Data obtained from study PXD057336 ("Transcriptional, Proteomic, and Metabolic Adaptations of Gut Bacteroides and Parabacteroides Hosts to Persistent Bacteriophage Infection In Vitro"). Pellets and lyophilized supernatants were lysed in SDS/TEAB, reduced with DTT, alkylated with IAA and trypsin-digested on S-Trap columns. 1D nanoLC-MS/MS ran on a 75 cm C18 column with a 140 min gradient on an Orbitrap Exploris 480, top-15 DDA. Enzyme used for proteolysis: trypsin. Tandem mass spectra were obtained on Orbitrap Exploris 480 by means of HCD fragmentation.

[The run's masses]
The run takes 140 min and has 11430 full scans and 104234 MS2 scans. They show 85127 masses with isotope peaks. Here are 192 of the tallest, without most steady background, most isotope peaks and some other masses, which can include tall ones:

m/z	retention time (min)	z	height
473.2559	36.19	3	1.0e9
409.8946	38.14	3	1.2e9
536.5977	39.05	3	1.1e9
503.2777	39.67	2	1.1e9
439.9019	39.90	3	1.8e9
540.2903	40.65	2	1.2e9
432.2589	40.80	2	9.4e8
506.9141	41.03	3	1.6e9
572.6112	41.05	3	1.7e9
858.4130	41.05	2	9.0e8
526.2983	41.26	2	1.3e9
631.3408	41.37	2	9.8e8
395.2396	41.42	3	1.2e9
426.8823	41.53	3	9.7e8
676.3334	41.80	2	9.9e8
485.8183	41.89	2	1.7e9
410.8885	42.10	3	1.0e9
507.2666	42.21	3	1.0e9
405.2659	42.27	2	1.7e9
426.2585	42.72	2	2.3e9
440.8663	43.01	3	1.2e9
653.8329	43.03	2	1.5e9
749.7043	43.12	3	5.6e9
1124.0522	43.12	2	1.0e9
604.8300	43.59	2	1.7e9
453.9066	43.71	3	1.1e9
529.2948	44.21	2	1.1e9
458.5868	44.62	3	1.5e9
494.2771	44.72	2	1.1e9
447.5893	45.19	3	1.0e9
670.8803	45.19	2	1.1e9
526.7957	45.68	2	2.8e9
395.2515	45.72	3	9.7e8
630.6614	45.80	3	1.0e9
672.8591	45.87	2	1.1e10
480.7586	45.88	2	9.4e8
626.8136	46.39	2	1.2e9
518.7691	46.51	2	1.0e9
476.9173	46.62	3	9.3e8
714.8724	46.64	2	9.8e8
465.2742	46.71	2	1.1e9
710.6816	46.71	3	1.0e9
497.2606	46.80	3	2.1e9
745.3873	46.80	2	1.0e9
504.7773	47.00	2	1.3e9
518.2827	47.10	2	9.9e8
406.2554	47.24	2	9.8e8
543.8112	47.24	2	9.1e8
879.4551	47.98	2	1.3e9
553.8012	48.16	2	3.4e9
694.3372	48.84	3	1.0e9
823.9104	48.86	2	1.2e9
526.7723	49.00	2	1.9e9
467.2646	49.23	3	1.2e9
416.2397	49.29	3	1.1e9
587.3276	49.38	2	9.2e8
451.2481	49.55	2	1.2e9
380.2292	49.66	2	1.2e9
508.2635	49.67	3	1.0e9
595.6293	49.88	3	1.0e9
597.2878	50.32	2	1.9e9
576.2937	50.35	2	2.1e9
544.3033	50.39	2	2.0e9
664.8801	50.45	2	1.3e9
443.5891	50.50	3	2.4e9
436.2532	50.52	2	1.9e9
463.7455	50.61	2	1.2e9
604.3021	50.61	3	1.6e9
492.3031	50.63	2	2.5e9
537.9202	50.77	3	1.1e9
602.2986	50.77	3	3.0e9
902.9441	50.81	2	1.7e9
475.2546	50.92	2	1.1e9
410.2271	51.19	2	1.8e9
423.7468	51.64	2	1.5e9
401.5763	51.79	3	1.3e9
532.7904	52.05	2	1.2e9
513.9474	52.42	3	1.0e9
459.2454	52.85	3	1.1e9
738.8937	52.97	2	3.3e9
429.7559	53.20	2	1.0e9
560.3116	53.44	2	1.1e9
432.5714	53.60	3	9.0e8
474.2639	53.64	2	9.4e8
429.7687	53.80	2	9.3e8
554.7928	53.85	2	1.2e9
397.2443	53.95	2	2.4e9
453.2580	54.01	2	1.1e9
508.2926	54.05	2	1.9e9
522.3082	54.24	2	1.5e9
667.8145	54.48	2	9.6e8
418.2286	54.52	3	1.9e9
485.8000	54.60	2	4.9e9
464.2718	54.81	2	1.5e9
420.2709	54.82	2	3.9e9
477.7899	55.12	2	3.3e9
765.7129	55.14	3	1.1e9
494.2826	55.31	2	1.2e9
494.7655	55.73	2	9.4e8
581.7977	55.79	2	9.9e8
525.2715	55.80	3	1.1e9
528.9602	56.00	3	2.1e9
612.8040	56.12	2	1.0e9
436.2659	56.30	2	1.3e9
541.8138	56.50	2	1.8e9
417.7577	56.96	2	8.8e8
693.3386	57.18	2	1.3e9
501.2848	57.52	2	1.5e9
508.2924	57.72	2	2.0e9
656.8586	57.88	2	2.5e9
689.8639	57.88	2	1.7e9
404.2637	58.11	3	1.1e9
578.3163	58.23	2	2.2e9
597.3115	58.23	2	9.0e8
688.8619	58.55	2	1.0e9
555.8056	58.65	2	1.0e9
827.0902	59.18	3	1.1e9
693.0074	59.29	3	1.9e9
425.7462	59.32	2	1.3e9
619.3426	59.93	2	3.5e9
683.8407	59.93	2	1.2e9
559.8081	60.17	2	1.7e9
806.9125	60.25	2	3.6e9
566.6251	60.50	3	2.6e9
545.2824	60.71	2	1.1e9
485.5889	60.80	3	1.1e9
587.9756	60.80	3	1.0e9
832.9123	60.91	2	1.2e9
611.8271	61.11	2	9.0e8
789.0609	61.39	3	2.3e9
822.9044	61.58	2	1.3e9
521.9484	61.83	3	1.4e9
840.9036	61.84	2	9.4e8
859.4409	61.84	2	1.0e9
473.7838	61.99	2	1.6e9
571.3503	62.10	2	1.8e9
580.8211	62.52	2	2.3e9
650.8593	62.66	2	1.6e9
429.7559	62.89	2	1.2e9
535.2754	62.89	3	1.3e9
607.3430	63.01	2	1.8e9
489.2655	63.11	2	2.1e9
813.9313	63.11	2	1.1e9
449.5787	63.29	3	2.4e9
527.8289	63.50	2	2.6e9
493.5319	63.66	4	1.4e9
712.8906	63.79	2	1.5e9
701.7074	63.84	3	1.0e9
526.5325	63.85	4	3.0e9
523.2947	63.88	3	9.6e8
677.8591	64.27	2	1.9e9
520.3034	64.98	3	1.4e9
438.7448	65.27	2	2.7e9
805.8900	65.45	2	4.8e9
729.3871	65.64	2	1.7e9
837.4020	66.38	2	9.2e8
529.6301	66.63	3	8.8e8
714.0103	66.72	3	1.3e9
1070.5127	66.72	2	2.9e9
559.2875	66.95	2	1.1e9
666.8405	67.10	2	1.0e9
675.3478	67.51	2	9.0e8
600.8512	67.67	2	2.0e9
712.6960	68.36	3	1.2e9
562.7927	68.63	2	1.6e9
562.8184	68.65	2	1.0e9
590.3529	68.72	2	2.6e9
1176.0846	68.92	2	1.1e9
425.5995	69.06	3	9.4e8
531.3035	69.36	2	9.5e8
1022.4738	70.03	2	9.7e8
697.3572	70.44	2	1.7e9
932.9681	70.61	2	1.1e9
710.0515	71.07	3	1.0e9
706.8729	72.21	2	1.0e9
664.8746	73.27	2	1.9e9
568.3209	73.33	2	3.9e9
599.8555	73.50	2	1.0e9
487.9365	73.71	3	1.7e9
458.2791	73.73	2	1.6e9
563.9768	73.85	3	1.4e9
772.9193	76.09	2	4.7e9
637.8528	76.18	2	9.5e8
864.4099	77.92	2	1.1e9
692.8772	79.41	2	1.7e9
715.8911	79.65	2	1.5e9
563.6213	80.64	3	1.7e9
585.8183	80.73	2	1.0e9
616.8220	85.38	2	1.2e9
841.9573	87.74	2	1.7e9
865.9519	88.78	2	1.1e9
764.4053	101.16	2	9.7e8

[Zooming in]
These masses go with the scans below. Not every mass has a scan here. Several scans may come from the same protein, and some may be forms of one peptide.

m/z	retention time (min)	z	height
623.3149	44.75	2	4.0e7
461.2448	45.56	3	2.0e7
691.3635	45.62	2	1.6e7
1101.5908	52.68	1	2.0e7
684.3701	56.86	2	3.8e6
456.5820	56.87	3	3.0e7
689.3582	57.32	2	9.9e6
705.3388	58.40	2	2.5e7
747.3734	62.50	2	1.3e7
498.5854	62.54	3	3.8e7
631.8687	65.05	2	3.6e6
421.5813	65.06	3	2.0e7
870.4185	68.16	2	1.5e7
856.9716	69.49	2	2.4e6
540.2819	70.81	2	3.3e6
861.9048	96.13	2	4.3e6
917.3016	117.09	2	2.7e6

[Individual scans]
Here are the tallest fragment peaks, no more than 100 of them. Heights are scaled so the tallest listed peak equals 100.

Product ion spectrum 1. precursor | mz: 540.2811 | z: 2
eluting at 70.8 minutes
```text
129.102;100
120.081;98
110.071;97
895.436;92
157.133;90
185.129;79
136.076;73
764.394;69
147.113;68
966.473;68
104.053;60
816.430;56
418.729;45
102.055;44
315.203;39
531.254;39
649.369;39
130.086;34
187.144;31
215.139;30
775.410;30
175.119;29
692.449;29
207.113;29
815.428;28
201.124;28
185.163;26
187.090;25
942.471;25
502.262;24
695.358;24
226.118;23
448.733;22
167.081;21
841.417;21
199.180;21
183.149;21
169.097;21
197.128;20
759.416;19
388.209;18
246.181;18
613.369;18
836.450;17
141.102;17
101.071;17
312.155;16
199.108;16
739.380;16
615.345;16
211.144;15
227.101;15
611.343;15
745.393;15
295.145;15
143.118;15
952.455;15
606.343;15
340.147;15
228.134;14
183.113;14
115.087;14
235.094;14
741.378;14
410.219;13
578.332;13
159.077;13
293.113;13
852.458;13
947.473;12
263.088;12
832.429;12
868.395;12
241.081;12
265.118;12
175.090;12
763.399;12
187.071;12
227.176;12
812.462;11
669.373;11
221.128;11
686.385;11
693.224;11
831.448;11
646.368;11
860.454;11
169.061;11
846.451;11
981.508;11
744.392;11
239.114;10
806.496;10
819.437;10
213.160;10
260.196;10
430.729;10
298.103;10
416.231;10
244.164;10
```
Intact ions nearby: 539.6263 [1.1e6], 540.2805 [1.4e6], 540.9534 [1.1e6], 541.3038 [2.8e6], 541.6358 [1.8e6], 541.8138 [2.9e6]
Assignments: 147.113 (y1) | 260.196 (y2) | 578.332 (y5) | 649.369 (y6) | 764.394 (y7) | 895.436 (y8) | 966.473 (y9) | 185.129 (b2) | 129.102 (y1-H2O) | 130.086 (y1-NH3) | 157.133 (a2) | 104.053 (imm. M) | 120.081 (imm. F)
Matches:
1. IAMDAGNFLK [secure]
Protein: Inositol-1-monophosphatase (DWX27_18110, A0A3E4L2B4, Bacteroides intestinalis)

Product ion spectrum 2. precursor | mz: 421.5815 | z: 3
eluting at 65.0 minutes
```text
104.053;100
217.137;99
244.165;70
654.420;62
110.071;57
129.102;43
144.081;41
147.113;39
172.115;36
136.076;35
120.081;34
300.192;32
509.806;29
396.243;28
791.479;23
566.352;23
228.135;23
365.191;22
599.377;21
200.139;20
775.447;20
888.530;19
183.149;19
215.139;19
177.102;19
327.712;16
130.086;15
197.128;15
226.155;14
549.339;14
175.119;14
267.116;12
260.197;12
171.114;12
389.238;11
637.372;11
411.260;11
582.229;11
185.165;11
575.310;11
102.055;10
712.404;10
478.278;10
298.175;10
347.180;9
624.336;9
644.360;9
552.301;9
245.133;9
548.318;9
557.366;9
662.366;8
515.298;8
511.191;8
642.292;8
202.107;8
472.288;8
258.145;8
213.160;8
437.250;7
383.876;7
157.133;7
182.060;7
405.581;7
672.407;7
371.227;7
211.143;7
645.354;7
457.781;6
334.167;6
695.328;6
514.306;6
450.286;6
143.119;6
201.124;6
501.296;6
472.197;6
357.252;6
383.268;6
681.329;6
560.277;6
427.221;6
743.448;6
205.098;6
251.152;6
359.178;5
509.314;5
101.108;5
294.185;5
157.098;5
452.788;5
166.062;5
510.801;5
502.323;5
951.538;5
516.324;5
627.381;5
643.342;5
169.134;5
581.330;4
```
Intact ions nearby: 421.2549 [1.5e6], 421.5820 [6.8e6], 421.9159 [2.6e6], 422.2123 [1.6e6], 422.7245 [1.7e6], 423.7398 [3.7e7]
Assignments: 147.113 (y1) | 244.165 (y2) | 357.252 (y3) | 557.366 (y5) | 654.420 (y6) | 327.712 (y6 2+) | 791.479 (y7) | 396.243 (y7 2+) | 452.788 (y8 2+) | 509.806 (y9 2+) | 566.352 (y10 2+) | 245.133 (b2) | 359.178 (b3) | 129.102 (y1-H2O) | 130.086 (y1-NH3) | 226.155 (y2-H2O) | 501.296 (y9-NH3 2+) | 217.137 (a2) | 298.175 (int. PSL) | 365.191 (int. NIH) | 411.260 (int. PSLL) | 478.278 (int. INIH) | 101.108 (imm. K) | 104.053 (imm. M) | 110.071 (imm. H)
Matches:
1. MINIHPSLLPK [secure]
Protein: Phosphoribosylglycinamide formyltransferase (purN, A0A3E4IPN5, Bacteroides intestinalis)

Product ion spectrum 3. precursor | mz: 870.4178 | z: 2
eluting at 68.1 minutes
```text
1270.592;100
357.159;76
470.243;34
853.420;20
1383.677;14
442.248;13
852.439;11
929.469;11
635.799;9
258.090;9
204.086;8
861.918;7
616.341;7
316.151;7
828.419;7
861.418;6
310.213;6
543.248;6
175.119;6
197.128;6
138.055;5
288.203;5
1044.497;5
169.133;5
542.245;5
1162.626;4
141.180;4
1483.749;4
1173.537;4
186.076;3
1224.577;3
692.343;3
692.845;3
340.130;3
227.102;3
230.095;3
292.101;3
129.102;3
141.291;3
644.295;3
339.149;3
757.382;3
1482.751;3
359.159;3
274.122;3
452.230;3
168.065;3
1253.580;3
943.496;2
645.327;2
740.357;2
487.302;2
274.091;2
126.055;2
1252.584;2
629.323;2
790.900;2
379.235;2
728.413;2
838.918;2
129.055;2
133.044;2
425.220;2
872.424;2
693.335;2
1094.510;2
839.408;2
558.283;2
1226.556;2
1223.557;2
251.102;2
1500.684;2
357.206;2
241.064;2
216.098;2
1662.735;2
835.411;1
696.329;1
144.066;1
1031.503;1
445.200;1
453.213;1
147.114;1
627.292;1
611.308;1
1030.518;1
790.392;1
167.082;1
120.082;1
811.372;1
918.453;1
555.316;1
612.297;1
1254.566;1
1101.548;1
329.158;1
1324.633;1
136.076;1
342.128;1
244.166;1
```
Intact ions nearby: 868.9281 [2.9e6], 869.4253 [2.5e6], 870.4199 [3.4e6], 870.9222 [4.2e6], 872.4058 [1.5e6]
Assignments: 175.119 (y1) | 487.302 (y4) | 616.341 (y5) | 828.419 (y7) | 929.469 (y8) | 1044.497 (y9) | 1173.537 (y10) | 1270.592 (y11) | 635.799 (y11 2+) | 1383.677 (y12) | 692.343 (y12 2+) | 1482.751 (y13) | 258.090 (b2) | 357.159 (b3) | 470.243 (b4) | 811.372 (b7) | 1252.584 (y11-H2O) | 627.292 (y11-NH3 2+) | 339.149 (b3-H2O) | 452.230 (b4-H2O) | 133.044 (a1) | 230.095 (a2) | 442.248 (a4) | 861.418 (precursor-H2O 2+) | 169.133 (int. PV-CO) | 197.128 (int. PV) | 227.102 (int. PE) | 310.213 (int. PVL) | 342.128 (int. PED) | 692.845 (y12 2+ M+1) | 861.918 (precursor-H2O 2+ M+1) | 1253.580 (y11-H2O M+1) | 1483.749 (y13 M+1)
Matches:
1. C(cam)PVLPEDTPDELAQR [secure]
Protein: Phosphoribosylglycinamide formyltransferase (purN, A0A3E4IPN5, Bacteroides intestinalis)

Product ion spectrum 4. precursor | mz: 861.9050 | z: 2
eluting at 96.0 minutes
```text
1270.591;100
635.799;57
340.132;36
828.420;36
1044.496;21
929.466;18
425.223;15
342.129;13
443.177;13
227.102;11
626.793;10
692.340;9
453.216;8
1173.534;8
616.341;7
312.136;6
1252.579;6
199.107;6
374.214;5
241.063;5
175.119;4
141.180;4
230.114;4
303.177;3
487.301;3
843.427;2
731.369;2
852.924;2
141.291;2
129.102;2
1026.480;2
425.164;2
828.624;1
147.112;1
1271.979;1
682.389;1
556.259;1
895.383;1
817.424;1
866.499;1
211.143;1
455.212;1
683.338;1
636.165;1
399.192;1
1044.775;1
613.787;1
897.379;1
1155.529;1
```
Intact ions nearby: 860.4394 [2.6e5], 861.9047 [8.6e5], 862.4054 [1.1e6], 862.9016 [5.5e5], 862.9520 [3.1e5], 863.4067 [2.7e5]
Compared with scan 3, this peptide measures about 17.03 Da lighter. The peaks in common include that scan's y5, y7, y8, y9, y10, y11, y11 2+ and y12 2+. Shifted by that mass: scan 3's b2 to 241.063, b3 to 340.132, b4 to 453.216.
Assignments: 175.119 (y1) | 303.177 (y2) | 374.214 (y3) | 487.301 (y4) | 616.341 (y5) | 731.369 (y6) | 828.420 (y7) | 929.466 (y8) | 1044.496 (y9) | 1173.534 (y10) | 1270.591 (y11) | 635.799 (y11 2+) | 692.340 (y12 2+) | 241.063 (b2) | 340.132 (b3) | 453.216 (b4) | 895.383 (b8) | 1026.480 (y9-H2O) | 1155.529 (y10-H2O) | 1252.579 (y11-H2O) | 626.793 (y11-H2O 2+) | 683.338 (y12-H2O 2+) | 312.136 (a3) | 425.223 (a4) | 199.107 (int. TP) | 211.143 (int. LP) | 227.102 (int. PE) | 342.129 (int. PED) | 443.177 (int. PEDT) | 455.212 (int. LPED)
Matches:
1. C(pyrocam)PVLPEDTPDELAQR [favoured]
Protein: Phosphoribosylglycinamide formyltransferase (purN, A0A3E4IPN5, Bacteroides intestinalis), if the peptide is right

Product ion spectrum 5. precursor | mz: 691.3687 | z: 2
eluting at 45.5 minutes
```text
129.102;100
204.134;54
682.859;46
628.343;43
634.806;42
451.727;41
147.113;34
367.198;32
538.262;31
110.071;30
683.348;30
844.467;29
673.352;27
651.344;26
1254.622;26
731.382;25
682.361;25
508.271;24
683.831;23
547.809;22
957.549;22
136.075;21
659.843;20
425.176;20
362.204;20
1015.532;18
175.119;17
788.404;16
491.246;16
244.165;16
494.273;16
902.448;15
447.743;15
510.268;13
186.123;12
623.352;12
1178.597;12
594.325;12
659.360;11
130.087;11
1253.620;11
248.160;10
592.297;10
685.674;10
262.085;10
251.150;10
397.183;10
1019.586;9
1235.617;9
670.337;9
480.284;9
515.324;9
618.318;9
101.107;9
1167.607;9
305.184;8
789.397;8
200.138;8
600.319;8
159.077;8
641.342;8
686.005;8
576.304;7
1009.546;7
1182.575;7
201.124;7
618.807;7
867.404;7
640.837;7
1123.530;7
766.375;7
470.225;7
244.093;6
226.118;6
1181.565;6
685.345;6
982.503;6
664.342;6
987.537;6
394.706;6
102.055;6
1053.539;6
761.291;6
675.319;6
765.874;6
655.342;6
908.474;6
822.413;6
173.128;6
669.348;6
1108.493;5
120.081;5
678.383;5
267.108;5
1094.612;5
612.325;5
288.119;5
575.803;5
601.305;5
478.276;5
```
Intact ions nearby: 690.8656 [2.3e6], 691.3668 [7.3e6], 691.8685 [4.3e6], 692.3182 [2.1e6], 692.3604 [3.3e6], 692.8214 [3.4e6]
Assignments: 147.113 (y1) | 204.134 (y2) | 367.198 (y3) | 480.284 (y4) | 594.325 (y5) | 731.382 (y6) | 844.467 (y7) | 957.549 (y8) | 1094.612 (y9) | 547.809 (y9 2+) | 612.325 (y10 2+) | 640.837 (y11 2+) | 159.077 (b2) | 288.119 (b3) | 425.176 (b4) | 538.262 (b5) | 651.344 (b6) | 788.404 (b7) | 394.706 (b7 2+) | 902.448 (b8) | 451.727 (b8 2+) | 1015.532 (b9) | 508.271 (b9 2+) | 1178.597 (b10) | 1235.617 (b11) | 618.318 (b11 2+) | 129.102 (y1-H2O) | 130.087 (y1-NH3) | 186.123 (y2-H2O) | 397.183 (a4) | 510.268 (a5) | 623.352 (a6) | 987.537 (a9) | 682.361 (precursor-H2O 2+) | 251.150 (int. HL) | 267.108 (int. EH) | 478.276 (int. LIHN) | 101.107 (imm. K) | 102.055 (imm. E) | 110.071 (imm. H) | 136.075 (imm. Y) | 641.342 (y11 2+ M+1)
Matches:
1. TGEHLIHNLYGK [probable]
Protein: Inositol-1-monophosphatase (DWX27_18110, A0A3E4L2B4, Bacteroides intestinalis)

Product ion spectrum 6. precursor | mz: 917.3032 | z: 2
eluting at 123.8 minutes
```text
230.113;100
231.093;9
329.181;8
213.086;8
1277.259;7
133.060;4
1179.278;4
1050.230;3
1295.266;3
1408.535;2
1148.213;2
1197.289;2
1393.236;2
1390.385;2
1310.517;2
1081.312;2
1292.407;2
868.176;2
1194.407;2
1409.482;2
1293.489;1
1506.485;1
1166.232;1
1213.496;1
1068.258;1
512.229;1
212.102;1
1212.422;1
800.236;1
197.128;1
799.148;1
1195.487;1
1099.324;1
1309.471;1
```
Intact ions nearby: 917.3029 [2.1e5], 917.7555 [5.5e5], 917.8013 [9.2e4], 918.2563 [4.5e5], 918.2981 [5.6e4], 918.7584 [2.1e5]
Assignments: -
Matches: no reliable match

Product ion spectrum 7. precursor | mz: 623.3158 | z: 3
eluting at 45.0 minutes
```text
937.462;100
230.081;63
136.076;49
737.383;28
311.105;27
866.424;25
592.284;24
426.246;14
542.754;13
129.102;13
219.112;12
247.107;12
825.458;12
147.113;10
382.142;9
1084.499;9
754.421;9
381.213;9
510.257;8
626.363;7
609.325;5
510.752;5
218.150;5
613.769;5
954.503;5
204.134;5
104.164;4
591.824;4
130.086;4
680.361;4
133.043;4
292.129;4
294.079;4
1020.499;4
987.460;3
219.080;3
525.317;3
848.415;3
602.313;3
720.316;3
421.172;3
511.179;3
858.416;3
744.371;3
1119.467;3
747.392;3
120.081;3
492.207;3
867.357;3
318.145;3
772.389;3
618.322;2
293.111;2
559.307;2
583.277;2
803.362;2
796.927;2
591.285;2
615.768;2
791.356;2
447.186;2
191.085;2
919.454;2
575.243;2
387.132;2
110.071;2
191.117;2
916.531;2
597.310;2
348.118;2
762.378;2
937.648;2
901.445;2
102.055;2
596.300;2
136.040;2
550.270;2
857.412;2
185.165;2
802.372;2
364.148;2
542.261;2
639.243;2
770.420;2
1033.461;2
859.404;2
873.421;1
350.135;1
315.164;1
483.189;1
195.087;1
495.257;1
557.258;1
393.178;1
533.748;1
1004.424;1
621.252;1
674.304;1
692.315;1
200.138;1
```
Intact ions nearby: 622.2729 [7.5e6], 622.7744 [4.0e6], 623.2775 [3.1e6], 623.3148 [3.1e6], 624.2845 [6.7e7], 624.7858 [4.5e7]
Assignments: -
Matches: unknown
Part of the spectrum fits: YM(ox)AEGAVEYAK [z=2] - 147.113 (y1) | 218.150 (y2) | 311.105 (b2) | 381.213 (y3) | 382.142 (b3) | 510.257 (y4) | 609.325 (y5) | 639.243 (b6) | 680.361 (y6) | 737.383 (y7) | 866.424 (y8) | 867.357 (b8) | 937.462 (y9) | 1084.499 (y10)

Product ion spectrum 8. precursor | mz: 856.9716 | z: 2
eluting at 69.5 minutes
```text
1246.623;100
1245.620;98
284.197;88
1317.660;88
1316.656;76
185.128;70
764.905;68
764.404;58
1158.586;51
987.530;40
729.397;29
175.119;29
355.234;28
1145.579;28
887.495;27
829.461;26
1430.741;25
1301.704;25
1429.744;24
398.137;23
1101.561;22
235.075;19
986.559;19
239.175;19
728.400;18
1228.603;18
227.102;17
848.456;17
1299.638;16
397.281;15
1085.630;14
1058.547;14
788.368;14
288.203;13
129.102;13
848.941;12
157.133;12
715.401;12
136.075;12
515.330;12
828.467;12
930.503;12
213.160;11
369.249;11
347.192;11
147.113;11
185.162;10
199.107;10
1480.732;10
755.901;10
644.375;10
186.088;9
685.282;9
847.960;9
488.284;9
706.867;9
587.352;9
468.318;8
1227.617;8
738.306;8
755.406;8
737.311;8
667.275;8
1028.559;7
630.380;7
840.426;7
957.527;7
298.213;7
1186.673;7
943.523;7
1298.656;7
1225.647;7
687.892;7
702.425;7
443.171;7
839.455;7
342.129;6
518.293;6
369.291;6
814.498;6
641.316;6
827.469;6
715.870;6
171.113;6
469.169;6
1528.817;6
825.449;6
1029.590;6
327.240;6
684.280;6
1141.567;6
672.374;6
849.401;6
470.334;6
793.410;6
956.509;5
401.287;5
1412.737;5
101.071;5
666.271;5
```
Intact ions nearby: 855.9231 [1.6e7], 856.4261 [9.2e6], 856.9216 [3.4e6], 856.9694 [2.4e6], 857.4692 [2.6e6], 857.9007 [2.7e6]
Assignments: 175.119 (y1) | 288.203 (y2) | 401.287 (y3) | 515.330 (y4) | 644.375 (y5) | 829.461 (y7) | 930.503 (y8) | 987.530 (y9) | 1101.561 (y10) | 1158.586 (y11) | 1245.620 (y12) | 1316.656 (y13) | 1429.744 (y14) | 1528.817 (y15) | 764.905 (y15 2+) | 185.128 (b2) | 284.197 (b3) | 397.281 (b4) | 468.318 (b5) | 1141.567 (y11-NH3) | 1227.617 (y12-H2O) | 1228.603 (y12-NH3) | 1298.656 (y13-H2O) | 1299.638 (y13-NH3) | 706.867 (y14-NH3 2+) | 755.901 (y15-H2O 2+) | 157.133 (a2) | 847.960 (precursor-H2O 2+) | 848.456 (precursor-NH3 2+) | 171.113 (int. AV) | 186.088 (int. NA) | 213.160 (int. VL) | 355.234 (int. AVLA) | 1430.741 (y14 M+1)
Matches:
1. IAVLASGNGTNAENIIR [secure]
Protein: Phosphoribosylglycinamide formyltransferase (purN, A0A3E4IPN5, Bacteroides intestinalis)
Probably co-isolated: M(ox)SYATSDENIVEAIR [z=2] - 235.075 (b2) | 398.137 (b3) | 488.284 (y4) | 587.352 (y5) | 943.523 (y8) | 1058.547 (y9) | 1145.579 (y10) | 1246.623 (y11) | 1317.660 (y12) | 1480.732 (y13)

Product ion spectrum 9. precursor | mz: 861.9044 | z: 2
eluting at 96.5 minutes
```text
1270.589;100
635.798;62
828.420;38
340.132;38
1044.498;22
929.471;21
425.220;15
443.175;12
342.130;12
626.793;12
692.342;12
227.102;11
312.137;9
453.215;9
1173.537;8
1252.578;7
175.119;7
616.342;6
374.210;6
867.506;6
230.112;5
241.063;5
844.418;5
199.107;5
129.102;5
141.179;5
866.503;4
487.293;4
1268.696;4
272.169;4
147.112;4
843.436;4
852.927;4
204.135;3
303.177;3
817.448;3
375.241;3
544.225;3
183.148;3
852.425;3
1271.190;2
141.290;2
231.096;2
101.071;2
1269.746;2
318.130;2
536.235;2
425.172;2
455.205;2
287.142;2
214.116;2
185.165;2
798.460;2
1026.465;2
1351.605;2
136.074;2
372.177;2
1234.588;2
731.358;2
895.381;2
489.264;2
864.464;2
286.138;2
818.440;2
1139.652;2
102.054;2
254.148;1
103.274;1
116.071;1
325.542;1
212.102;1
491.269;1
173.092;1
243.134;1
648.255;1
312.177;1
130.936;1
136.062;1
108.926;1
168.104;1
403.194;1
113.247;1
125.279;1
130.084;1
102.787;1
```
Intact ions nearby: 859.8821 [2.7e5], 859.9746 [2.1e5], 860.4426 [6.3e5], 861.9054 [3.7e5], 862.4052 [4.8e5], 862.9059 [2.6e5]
Compared with scan 3, the neutral mass is about 17.03 Da lighter. The peaks in common include scan 3's y5, y7, y8, y9, y10, y11, y11 2+ and y12 2+. Shifted by that mass: that scan's b2 to 241.063, b3 to 340.132, b4 to 453.215.
Assignments: 175.119 (y1) | 303.177 (y2) | 374.210 (y3) | 487.293 (y4) | 616.342 (y5) | 731.358 (y6) | 828.420 (y7) | 929.471 (y8) | 1044.498 (y9) | 1173.537 (y10) | 1270.589 (y11) | 635.798 (y11 2+) | 692.342 (y12 2+) | 241.063 (b2) | 340.132 (b3) | 453.215 (b4) | 895.381 (b8) | 1252.578 (y11-H2O) | 626.793 (y11-H2O 2+) | 312.137 (a3) | 425.220 (a4) | 199.107 (int. TP) | 227.102 (int. PE) | 243.134 (int. EL) | 342.130 (int. PED) | 443.175 (int. PEDT) | 101.071 (imm. Q) | 102.054 (imm. E)
Matches:
1. C(pyrocam)PVLPEDTPDELAQR [favoured]
Protein: Phosphoribosylglycinamide formyltransferase (purN, A0A3E4IPN5, Bacteroides intestinalis), if the peptide is right

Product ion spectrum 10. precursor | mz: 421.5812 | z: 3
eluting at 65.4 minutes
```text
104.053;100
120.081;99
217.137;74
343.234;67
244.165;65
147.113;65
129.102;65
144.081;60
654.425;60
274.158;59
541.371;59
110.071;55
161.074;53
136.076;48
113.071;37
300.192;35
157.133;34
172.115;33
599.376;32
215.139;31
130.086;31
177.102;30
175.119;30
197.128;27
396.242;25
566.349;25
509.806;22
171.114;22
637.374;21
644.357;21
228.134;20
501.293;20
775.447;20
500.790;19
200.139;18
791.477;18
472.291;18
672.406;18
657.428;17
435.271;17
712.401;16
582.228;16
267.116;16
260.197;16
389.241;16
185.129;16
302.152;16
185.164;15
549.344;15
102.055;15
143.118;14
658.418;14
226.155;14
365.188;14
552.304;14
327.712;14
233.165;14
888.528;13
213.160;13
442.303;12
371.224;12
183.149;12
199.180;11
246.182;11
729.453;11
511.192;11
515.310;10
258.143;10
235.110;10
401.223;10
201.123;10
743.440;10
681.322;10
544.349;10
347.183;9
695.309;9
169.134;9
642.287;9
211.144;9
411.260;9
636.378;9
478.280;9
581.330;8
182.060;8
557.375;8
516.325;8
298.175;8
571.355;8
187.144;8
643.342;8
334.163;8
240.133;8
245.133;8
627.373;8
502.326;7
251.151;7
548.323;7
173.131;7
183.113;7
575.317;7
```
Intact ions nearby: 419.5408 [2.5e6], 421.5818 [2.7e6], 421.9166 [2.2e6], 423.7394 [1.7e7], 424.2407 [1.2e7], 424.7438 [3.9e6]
The same precursor as scan 2 and at about the same time. Shared peaks include scan 2's y1, y2, y6, y6 2+, y7, y7 2+, y9 2+ and y10 2+.
Assignments: 147.113 (y1) | 244.165 (y2) | 654.425 (y6) | 327.712 (y6 2+) | 791.477 (y7) | 396.242 (y7 2+) | 509.806 (y9 2+) | 566.349 (y10 2+) | 245.133 (b2) | 129.102 (y1-H2O) | 130.086 (y1-NH3) | 226.155 (y2-H2O) | 217.137 (a2) | 298.175 (int. PSL) | 411.260 (int. PSLL) | 478.280 (int. INIH) | 104.053 (imm. M) | 110.071 (imm. H)
Matches:
1. MINIHPSLLPK [secure]
Protein: Phosphoribosylglycinamide formyltransferase (purN, A0A3E4IPN5, Bacteroides intestinalis)

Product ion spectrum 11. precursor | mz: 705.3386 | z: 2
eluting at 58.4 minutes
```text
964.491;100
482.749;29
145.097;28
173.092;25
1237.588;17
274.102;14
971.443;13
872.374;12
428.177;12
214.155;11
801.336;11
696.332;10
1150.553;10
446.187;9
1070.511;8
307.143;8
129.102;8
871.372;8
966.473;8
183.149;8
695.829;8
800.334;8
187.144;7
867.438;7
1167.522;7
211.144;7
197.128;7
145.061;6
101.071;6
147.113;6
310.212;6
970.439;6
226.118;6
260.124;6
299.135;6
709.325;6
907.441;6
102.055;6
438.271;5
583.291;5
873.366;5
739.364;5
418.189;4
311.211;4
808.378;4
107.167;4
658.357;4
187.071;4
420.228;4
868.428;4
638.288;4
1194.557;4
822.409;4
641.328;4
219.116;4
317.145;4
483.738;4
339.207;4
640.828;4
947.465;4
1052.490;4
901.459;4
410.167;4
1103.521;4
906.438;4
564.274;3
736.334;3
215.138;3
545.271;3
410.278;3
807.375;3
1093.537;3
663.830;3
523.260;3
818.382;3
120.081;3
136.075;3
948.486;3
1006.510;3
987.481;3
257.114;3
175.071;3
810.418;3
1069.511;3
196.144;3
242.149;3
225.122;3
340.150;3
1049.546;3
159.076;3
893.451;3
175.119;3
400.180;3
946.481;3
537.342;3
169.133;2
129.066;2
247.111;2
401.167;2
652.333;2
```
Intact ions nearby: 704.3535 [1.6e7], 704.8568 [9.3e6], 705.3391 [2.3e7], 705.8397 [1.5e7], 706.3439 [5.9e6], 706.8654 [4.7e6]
Assignments: 147.113 (y1) | 307.143 (y2) | 420.228 (y3) | 583.291 (y4) | 810.418 (y6) | 867.438 (y7) | 964.491 (y8) | 482.749 (y8 2+) | 1093.537 (y9) | 1150.553 (y10) | 1237.588 (y11) | 173.092 (b2) | 260.124 (b3) | 317.145 (b4) | 446.187 (b5) | 129.102 (y1-H2O) | 947.465 (y8-NH3) | 299.135 (b4-H2O) | 428.177 (b5-H2O) | 145.097 (a2) | 696.332 (precursor-H2O 2+) | 145.061 (int. SG) | 159.076 (int. AS) | 187.071 (int. GE) | 274.102 (int. SGE) | 545.271 (int. PGLNY) | 658.357 (int. PGLNYL) | 102.055 (imm. E) | 136.075 (imm. Y)
Matches:
1. TASGEPGLNYLC(cam)K [secure]
Protein: Anaerobic sulfatase-maturation protein (DWZ32_04455, A0AB37MC46, Bacteroides intestinalis)
Probably co-isolated: GAPIVVAGGYGM(ox)GSR [z=2] - 129.066 (b2) | 175.119 (y1) | 226.118 (b3) | 438.271 (b5) | 537.342 (b6) | 800.334 (y8) | 871.372 (y9) | 970.439 (y10) | 1069.511 (y11)

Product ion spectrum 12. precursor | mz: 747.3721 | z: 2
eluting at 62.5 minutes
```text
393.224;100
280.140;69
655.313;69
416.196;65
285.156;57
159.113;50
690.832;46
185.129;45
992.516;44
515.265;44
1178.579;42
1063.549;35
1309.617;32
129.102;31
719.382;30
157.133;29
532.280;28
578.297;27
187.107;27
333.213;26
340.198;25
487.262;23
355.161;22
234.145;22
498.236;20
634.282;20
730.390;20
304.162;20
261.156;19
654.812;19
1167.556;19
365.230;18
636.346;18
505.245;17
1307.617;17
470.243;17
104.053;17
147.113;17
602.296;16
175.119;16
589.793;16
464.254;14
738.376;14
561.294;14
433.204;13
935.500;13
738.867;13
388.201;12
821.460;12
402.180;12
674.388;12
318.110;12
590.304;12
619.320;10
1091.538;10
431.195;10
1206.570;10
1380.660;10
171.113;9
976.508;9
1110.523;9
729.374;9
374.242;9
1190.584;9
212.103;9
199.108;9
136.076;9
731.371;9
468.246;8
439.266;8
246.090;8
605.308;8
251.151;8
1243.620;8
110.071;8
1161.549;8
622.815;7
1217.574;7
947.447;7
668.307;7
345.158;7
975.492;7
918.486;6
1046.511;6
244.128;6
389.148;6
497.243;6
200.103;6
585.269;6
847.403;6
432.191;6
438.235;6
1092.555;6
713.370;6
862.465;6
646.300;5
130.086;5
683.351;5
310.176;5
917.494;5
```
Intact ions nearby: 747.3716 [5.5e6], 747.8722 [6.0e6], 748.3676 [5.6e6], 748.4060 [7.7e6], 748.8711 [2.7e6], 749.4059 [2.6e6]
Compared with scan 1, this peptide measures about 414.18 Da heavier. The peaks in common include scan 1's b2. Moved by the same mass: that scan's y1 to 561.294 (y4 here), y2 to 674.388 (y5 here), y5 to 992.516 (y8 here), y6 to 1063.549 (y9 here), y7 to 1178.579 (y10 here).
Assignments: 175.119 (y1) | 304.162 (y2) | 433.204 (y3) | 561.294 (y4) | 674.388 (y5) | 935.500 (y7) | 468.246 (y7 2+) | 992.516 (y8) | 1063.549 (y9) | 532.280 (y9 2+) | 1178.579 (y10) | 589.793 (y10 2+) | 1309.617 (y11) | 655.313 (y11 2+) | 1380.660 (y12) | 690.832 (y12 2+) | 185.129 (b2) | 431.195 (b4) | 1190.584 (b11) | 975.492 (y8-NH3) | 1161.549 (y10-NH3) | 157.133 (a2) | 738.376 (precursor-H2O 2+) | 738.867 (precursor-NH3 2+) | 318.110 (int. AMD) | 389.148 (int. AMDA) | 104.053 (imm. M)
Matches:
1. IAMDAGNFLKEER [secure]
Protein: Inositol-1-monophosphatase (DWX27_18110, A0A3E4L2B4, Bacteroides intestinalis)

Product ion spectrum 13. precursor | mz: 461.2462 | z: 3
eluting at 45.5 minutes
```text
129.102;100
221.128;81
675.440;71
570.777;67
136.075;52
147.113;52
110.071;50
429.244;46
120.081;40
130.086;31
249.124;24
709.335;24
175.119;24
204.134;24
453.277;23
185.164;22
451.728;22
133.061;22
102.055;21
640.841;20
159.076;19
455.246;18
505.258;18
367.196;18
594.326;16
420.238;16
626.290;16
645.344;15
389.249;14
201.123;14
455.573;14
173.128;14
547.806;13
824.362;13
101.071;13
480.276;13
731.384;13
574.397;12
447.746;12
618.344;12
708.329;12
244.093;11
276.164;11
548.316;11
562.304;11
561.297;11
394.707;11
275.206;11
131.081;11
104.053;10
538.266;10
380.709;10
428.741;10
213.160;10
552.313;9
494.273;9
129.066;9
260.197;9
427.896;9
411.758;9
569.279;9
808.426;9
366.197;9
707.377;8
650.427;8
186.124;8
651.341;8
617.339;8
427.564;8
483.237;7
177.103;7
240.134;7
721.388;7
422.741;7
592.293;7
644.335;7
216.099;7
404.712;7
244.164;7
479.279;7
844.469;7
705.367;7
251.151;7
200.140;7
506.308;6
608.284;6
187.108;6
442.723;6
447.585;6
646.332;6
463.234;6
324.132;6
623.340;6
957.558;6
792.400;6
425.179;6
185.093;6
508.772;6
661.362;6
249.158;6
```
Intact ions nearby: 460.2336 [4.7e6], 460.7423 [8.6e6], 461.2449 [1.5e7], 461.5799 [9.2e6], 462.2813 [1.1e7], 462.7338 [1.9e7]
The same neutral mass as scan 5, in a different charge state and at about the same time. Shared peaks include scan 5's y3, y4, y5, y6, y7, y8, y9 2+ and y11 2+.
Assignments: 147.113 (y1) | 204.134 (y2) | 367.196 (y3) | 480.276 (y4) | 594.326 (y5) | 731.384 (y6) | 366.197 (y6 2+) | 844.469 (y7) | 422.741 (y7 2+) | 957.558 (y8) | 479.279 (y8 2+) | 547.806 (y9 2+) | 640.841 (y11 2+) | 427.564 (y11 3+) | 159.076 (b2) | 425.179 (b4) | 538.266 (b5) | 651.341 (b6) | 394.707 (b7 2+) | 451.728 (b8 2+) | 129.102 (y1-H2O) | 130.086 (y1-NH3) | 186.124 (y2-H2O) | 187.108 (y2-NH3) | 442.723 (b8-H2O 2+) | 131.081 (a2) | 455.246 (precursor-H2O 3+) | 455.573 (precursor-NH3 3+) | 324.132 (int. GEH) | 102.055 (imm. E) | 110.071 (imm. H) | 136.075 (imm. Y) | 427.896 (y11 3+ M+1)
Matches:
1. TGEHLIHNLYGK [secure]
Protein: Inositol-1-monophosphatase (DWX27_18110, A0A3E4L2B4, Bacteroides intestinalis)

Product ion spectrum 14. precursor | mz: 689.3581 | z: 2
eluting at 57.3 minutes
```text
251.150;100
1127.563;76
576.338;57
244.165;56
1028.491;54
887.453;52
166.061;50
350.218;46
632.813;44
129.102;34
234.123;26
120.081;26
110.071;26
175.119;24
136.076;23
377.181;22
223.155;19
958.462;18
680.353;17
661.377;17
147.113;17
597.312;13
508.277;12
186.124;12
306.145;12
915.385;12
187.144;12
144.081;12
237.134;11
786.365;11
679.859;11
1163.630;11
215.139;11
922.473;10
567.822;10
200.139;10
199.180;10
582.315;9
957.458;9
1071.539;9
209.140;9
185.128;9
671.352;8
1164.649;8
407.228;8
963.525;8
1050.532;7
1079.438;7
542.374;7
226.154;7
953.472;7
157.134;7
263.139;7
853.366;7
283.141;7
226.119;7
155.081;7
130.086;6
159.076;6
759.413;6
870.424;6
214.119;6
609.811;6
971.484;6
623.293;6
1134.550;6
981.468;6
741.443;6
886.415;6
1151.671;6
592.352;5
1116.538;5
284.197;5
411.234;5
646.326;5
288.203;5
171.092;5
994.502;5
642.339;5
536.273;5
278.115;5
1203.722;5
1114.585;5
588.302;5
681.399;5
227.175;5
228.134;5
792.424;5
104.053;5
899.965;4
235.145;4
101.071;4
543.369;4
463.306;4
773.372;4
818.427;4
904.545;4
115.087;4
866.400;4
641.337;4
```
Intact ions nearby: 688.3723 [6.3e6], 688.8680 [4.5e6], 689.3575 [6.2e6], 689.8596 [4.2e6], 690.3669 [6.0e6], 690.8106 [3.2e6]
Assignments: 147.113 (y1) | 244.165 (y2) | 407.228 (y3) | 508.277 (y4) | 786.365 (y6) | 1028.491 (y8) | 1127.563 (y9) | 632.813 (y10 2+) | 251.150 (b2) | 350.218 (b3) | 463.306 (b4) | 971.484 (b8) | 1134.550 (b9) | 129.102 (y1-H2O) | 130.086 (y1-NH3) | 226.154 (y2-H2O) | 953.472 (b8-H2O) | 1116.538 (b9-H2O) | 223.155 (a2) | 680.353 (precursor-H2O 2+) | 209.140 (int. HV-CO) | 237.134 (int. HV) | 110.071 (imm. H) | 136.076 (imm. Y)
Matches:
1. IHVLEYDTYPK [secure]
Protein: Phosphoribosylglycinamide formyltransferase (purN, A0A3E4IPN5, Bacteroides intestinalis)
Probably co-isolated: SAFLANMSHEIR [z=2] - 159.076 (b2) | 175.119 (y1) | 288.203 (y2) | 306.145 (b3) | 641.337 (y5) | 886.415 (y7) | 957.458 (y8)

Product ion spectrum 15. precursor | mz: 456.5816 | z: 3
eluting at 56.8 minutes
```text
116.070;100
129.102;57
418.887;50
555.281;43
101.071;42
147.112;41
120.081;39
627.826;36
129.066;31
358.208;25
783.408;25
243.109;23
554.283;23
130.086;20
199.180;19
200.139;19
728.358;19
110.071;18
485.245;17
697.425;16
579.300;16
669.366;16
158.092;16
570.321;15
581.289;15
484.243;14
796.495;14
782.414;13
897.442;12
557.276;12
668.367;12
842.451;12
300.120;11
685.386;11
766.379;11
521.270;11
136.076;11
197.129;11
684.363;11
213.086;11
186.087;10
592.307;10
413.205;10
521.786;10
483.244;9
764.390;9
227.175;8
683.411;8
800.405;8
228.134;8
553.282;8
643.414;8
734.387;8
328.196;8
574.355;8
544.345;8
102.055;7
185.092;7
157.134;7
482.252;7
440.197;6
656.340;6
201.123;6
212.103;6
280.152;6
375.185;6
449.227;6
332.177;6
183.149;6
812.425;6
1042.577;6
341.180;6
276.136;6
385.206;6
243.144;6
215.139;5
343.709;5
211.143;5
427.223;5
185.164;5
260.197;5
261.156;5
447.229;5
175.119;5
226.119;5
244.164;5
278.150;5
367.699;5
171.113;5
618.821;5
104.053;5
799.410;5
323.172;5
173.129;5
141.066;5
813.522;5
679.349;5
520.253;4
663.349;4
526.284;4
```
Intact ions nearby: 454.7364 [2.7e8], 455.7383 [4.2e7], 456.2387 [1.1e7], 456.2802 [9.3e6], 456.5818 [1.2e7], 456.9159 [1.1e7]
Assignments: 147.112 (y1) | 261.156 (y2) | 358.208 (y3) | 521.270 (y4) | 592.307 (y5) | 842.451 (y7) | 521.786 (y9 2+) | 579.300 (y10 2+) | 627.826 (y11 2+) | 418.887 (y11 3+) | 211.143 (b2) | 413.205 (b4) | 526.284 (b5) | 129.102 (y1-H2O) | 130.086 (y1-NH3) | 243.144 (y2-H2O) | 341.180 (y3-NH3) | 618.821 (y11-H2O 2+) | 183.149 (a2) | 385.206 (a4) | 684.363 (precursor 2+) | 110.071 (imm. H) | 136.076 (imm. Y)
Matches:
1. IPDSILHAYPNK [secure]
Protein: Phosphoribosylglycinamide formyltransferase (purN, A0A3E4IPN5, Bacteroides intestinalis)

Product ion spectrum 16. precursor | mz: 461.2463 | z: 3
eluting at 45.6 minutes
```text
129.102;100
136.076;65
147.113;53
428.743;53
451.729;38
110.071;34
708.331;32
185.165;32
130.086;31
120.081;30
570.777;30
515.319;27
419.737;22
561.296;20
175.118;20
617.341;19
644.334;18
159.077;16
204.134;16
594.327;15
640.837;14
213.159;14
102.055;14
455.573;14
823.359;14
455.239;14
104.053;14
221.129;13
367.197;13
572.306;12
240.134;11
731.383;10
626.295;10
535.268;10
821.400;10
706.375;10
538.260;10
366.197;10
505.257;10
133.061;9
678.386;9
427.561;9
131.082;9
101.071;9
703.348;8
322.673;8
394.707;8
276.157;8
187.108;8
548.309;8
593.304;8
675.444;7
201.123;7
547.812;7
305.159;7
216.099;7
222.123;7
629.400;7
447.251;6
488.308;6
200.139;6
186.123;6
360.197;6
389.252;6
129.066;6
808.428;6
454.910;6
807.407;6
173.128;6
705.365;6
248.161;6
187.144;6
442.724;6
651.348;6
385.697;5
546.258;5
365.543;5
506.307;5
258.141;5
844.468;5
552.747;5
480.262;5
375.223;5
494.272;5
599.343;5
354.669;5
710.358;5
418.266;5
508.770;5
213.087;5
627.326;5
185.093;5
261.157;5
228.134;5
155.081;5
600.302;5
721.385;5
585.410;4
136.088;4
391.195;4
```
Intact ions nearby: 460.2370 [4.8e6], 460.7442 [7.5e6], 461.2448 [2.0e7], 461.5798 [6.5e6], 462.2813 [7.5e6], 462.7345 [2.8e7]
The same precursor as scan 13 and at about the same time. The peaks in common include that scan's y3, y5, y6, y6 2+, y7, y9 2+, y11 2+ and y11 3+.
Assignments: 147.113 (y1) | 204.134 (y2) | 367.197 (y3) | 594.327 (y5) | 731.383 (y6) | 366.197 (y6 2+) | 844.468 (y7) | 547.812 (y9 2+) | 365.543 (y9 3+) | 640.837 (y11 2+) | 427.561 (y11 3+) | 159.077 (b2) | 538.260 (b5) | 651.348 (b6) | 394.707 (b7 2+) | 451.729 (b8 2+) | 129.102 (y1-H2O) | 130.086 (y1-NH3) | 186.123 (y2-H2O) | 187.108 (y2-NH3) | 385.697 (b7-H2O 2+) | 442.724 (b8-H2O 2+) | 131.082 (a2) | 455.239 (precursor-H2O 3+) | 455.573 (precursor-NH3 3+) | 102.055 (imm. E) | 110.071 (imm. H) | 136.076 (imm. Y) | 548.309 (y9 2+ M+1)
Matches:
1. TGEHLIHNLYGK [secure]
Protein: Inositol-1-monophosphatase (DWX27_18110, A0A3E4L2B4, Bacteroides intestinalis)

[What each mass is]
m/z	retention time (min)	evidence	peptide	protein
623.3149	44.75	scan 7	unassigned	-
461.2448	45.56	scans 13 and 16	TGEHLIHNLYGK	Inositol-1-monophosphatase (A0A3E4L2B4)
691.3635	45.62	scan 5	TGEHLIHNLYGK	Inositol-1-monophosphatase (A0A3E4L2B4)
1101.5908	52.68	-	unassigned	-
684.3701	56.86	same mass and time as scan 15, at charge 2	IPDSILHAYPNK	purN
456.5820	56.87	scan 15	IPDSILHAYPNK	purN
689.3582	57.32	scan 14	IHVLEYDTYPK	purN
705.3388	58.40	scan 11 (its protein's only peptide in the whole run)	TASGEPGLNYLC(cam)K	Anaerobic sulfatase-maturation protein (A0AB37MC46) (rests on one peptide)
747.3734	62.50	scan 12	IAMDAGNFLKEER	Inositol-1-monophosphatase (A0A3E4L2B4)
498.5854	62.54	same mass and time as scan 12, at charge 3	IAMDAGNFLKEER	Inositol-1-monophosphatase (A0A3E4L2B4)
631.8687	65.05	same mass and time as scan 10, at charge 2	MINIHPSLLPK	purN
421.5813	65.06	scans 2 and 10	MINIHPSLLPK	purN
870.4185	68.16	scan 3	C(cam)PVLPEDTPDELAQR	purN
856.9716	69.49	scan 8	IAVLASGNGTNAENIIR	purN
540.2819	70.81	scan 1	IAMDAGNFLK	Inositol-1-monophosphatase (A0A3E4L2B4)
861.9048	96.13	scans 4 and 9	C(pyrocam)PVLPEDTPDELAQR (uncertain)	purN, if the peptide is right
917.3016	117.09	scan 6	unassigned	-

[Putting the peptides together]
- Scans 1, 5, 12, 13 and 16: 3 peptides of Inositol-1-monophosphatase (DWX27_18110, A0A3E4L2B4, Bacteroides intestinalis). These scans cover residues 13-25 and 168-179 of its 266 residues.
- Scans 2, 3, 8, 10, 14 and 15: 5 peptides of Phosphoribosylglycinamide formyltransferase (purN, A0A3E4IPN5, Bacteroides intestinalis). These scans cover residues 5-21, 89-111 and 156-181 of its 191 residues. Scans 4 and 9 may belong here too.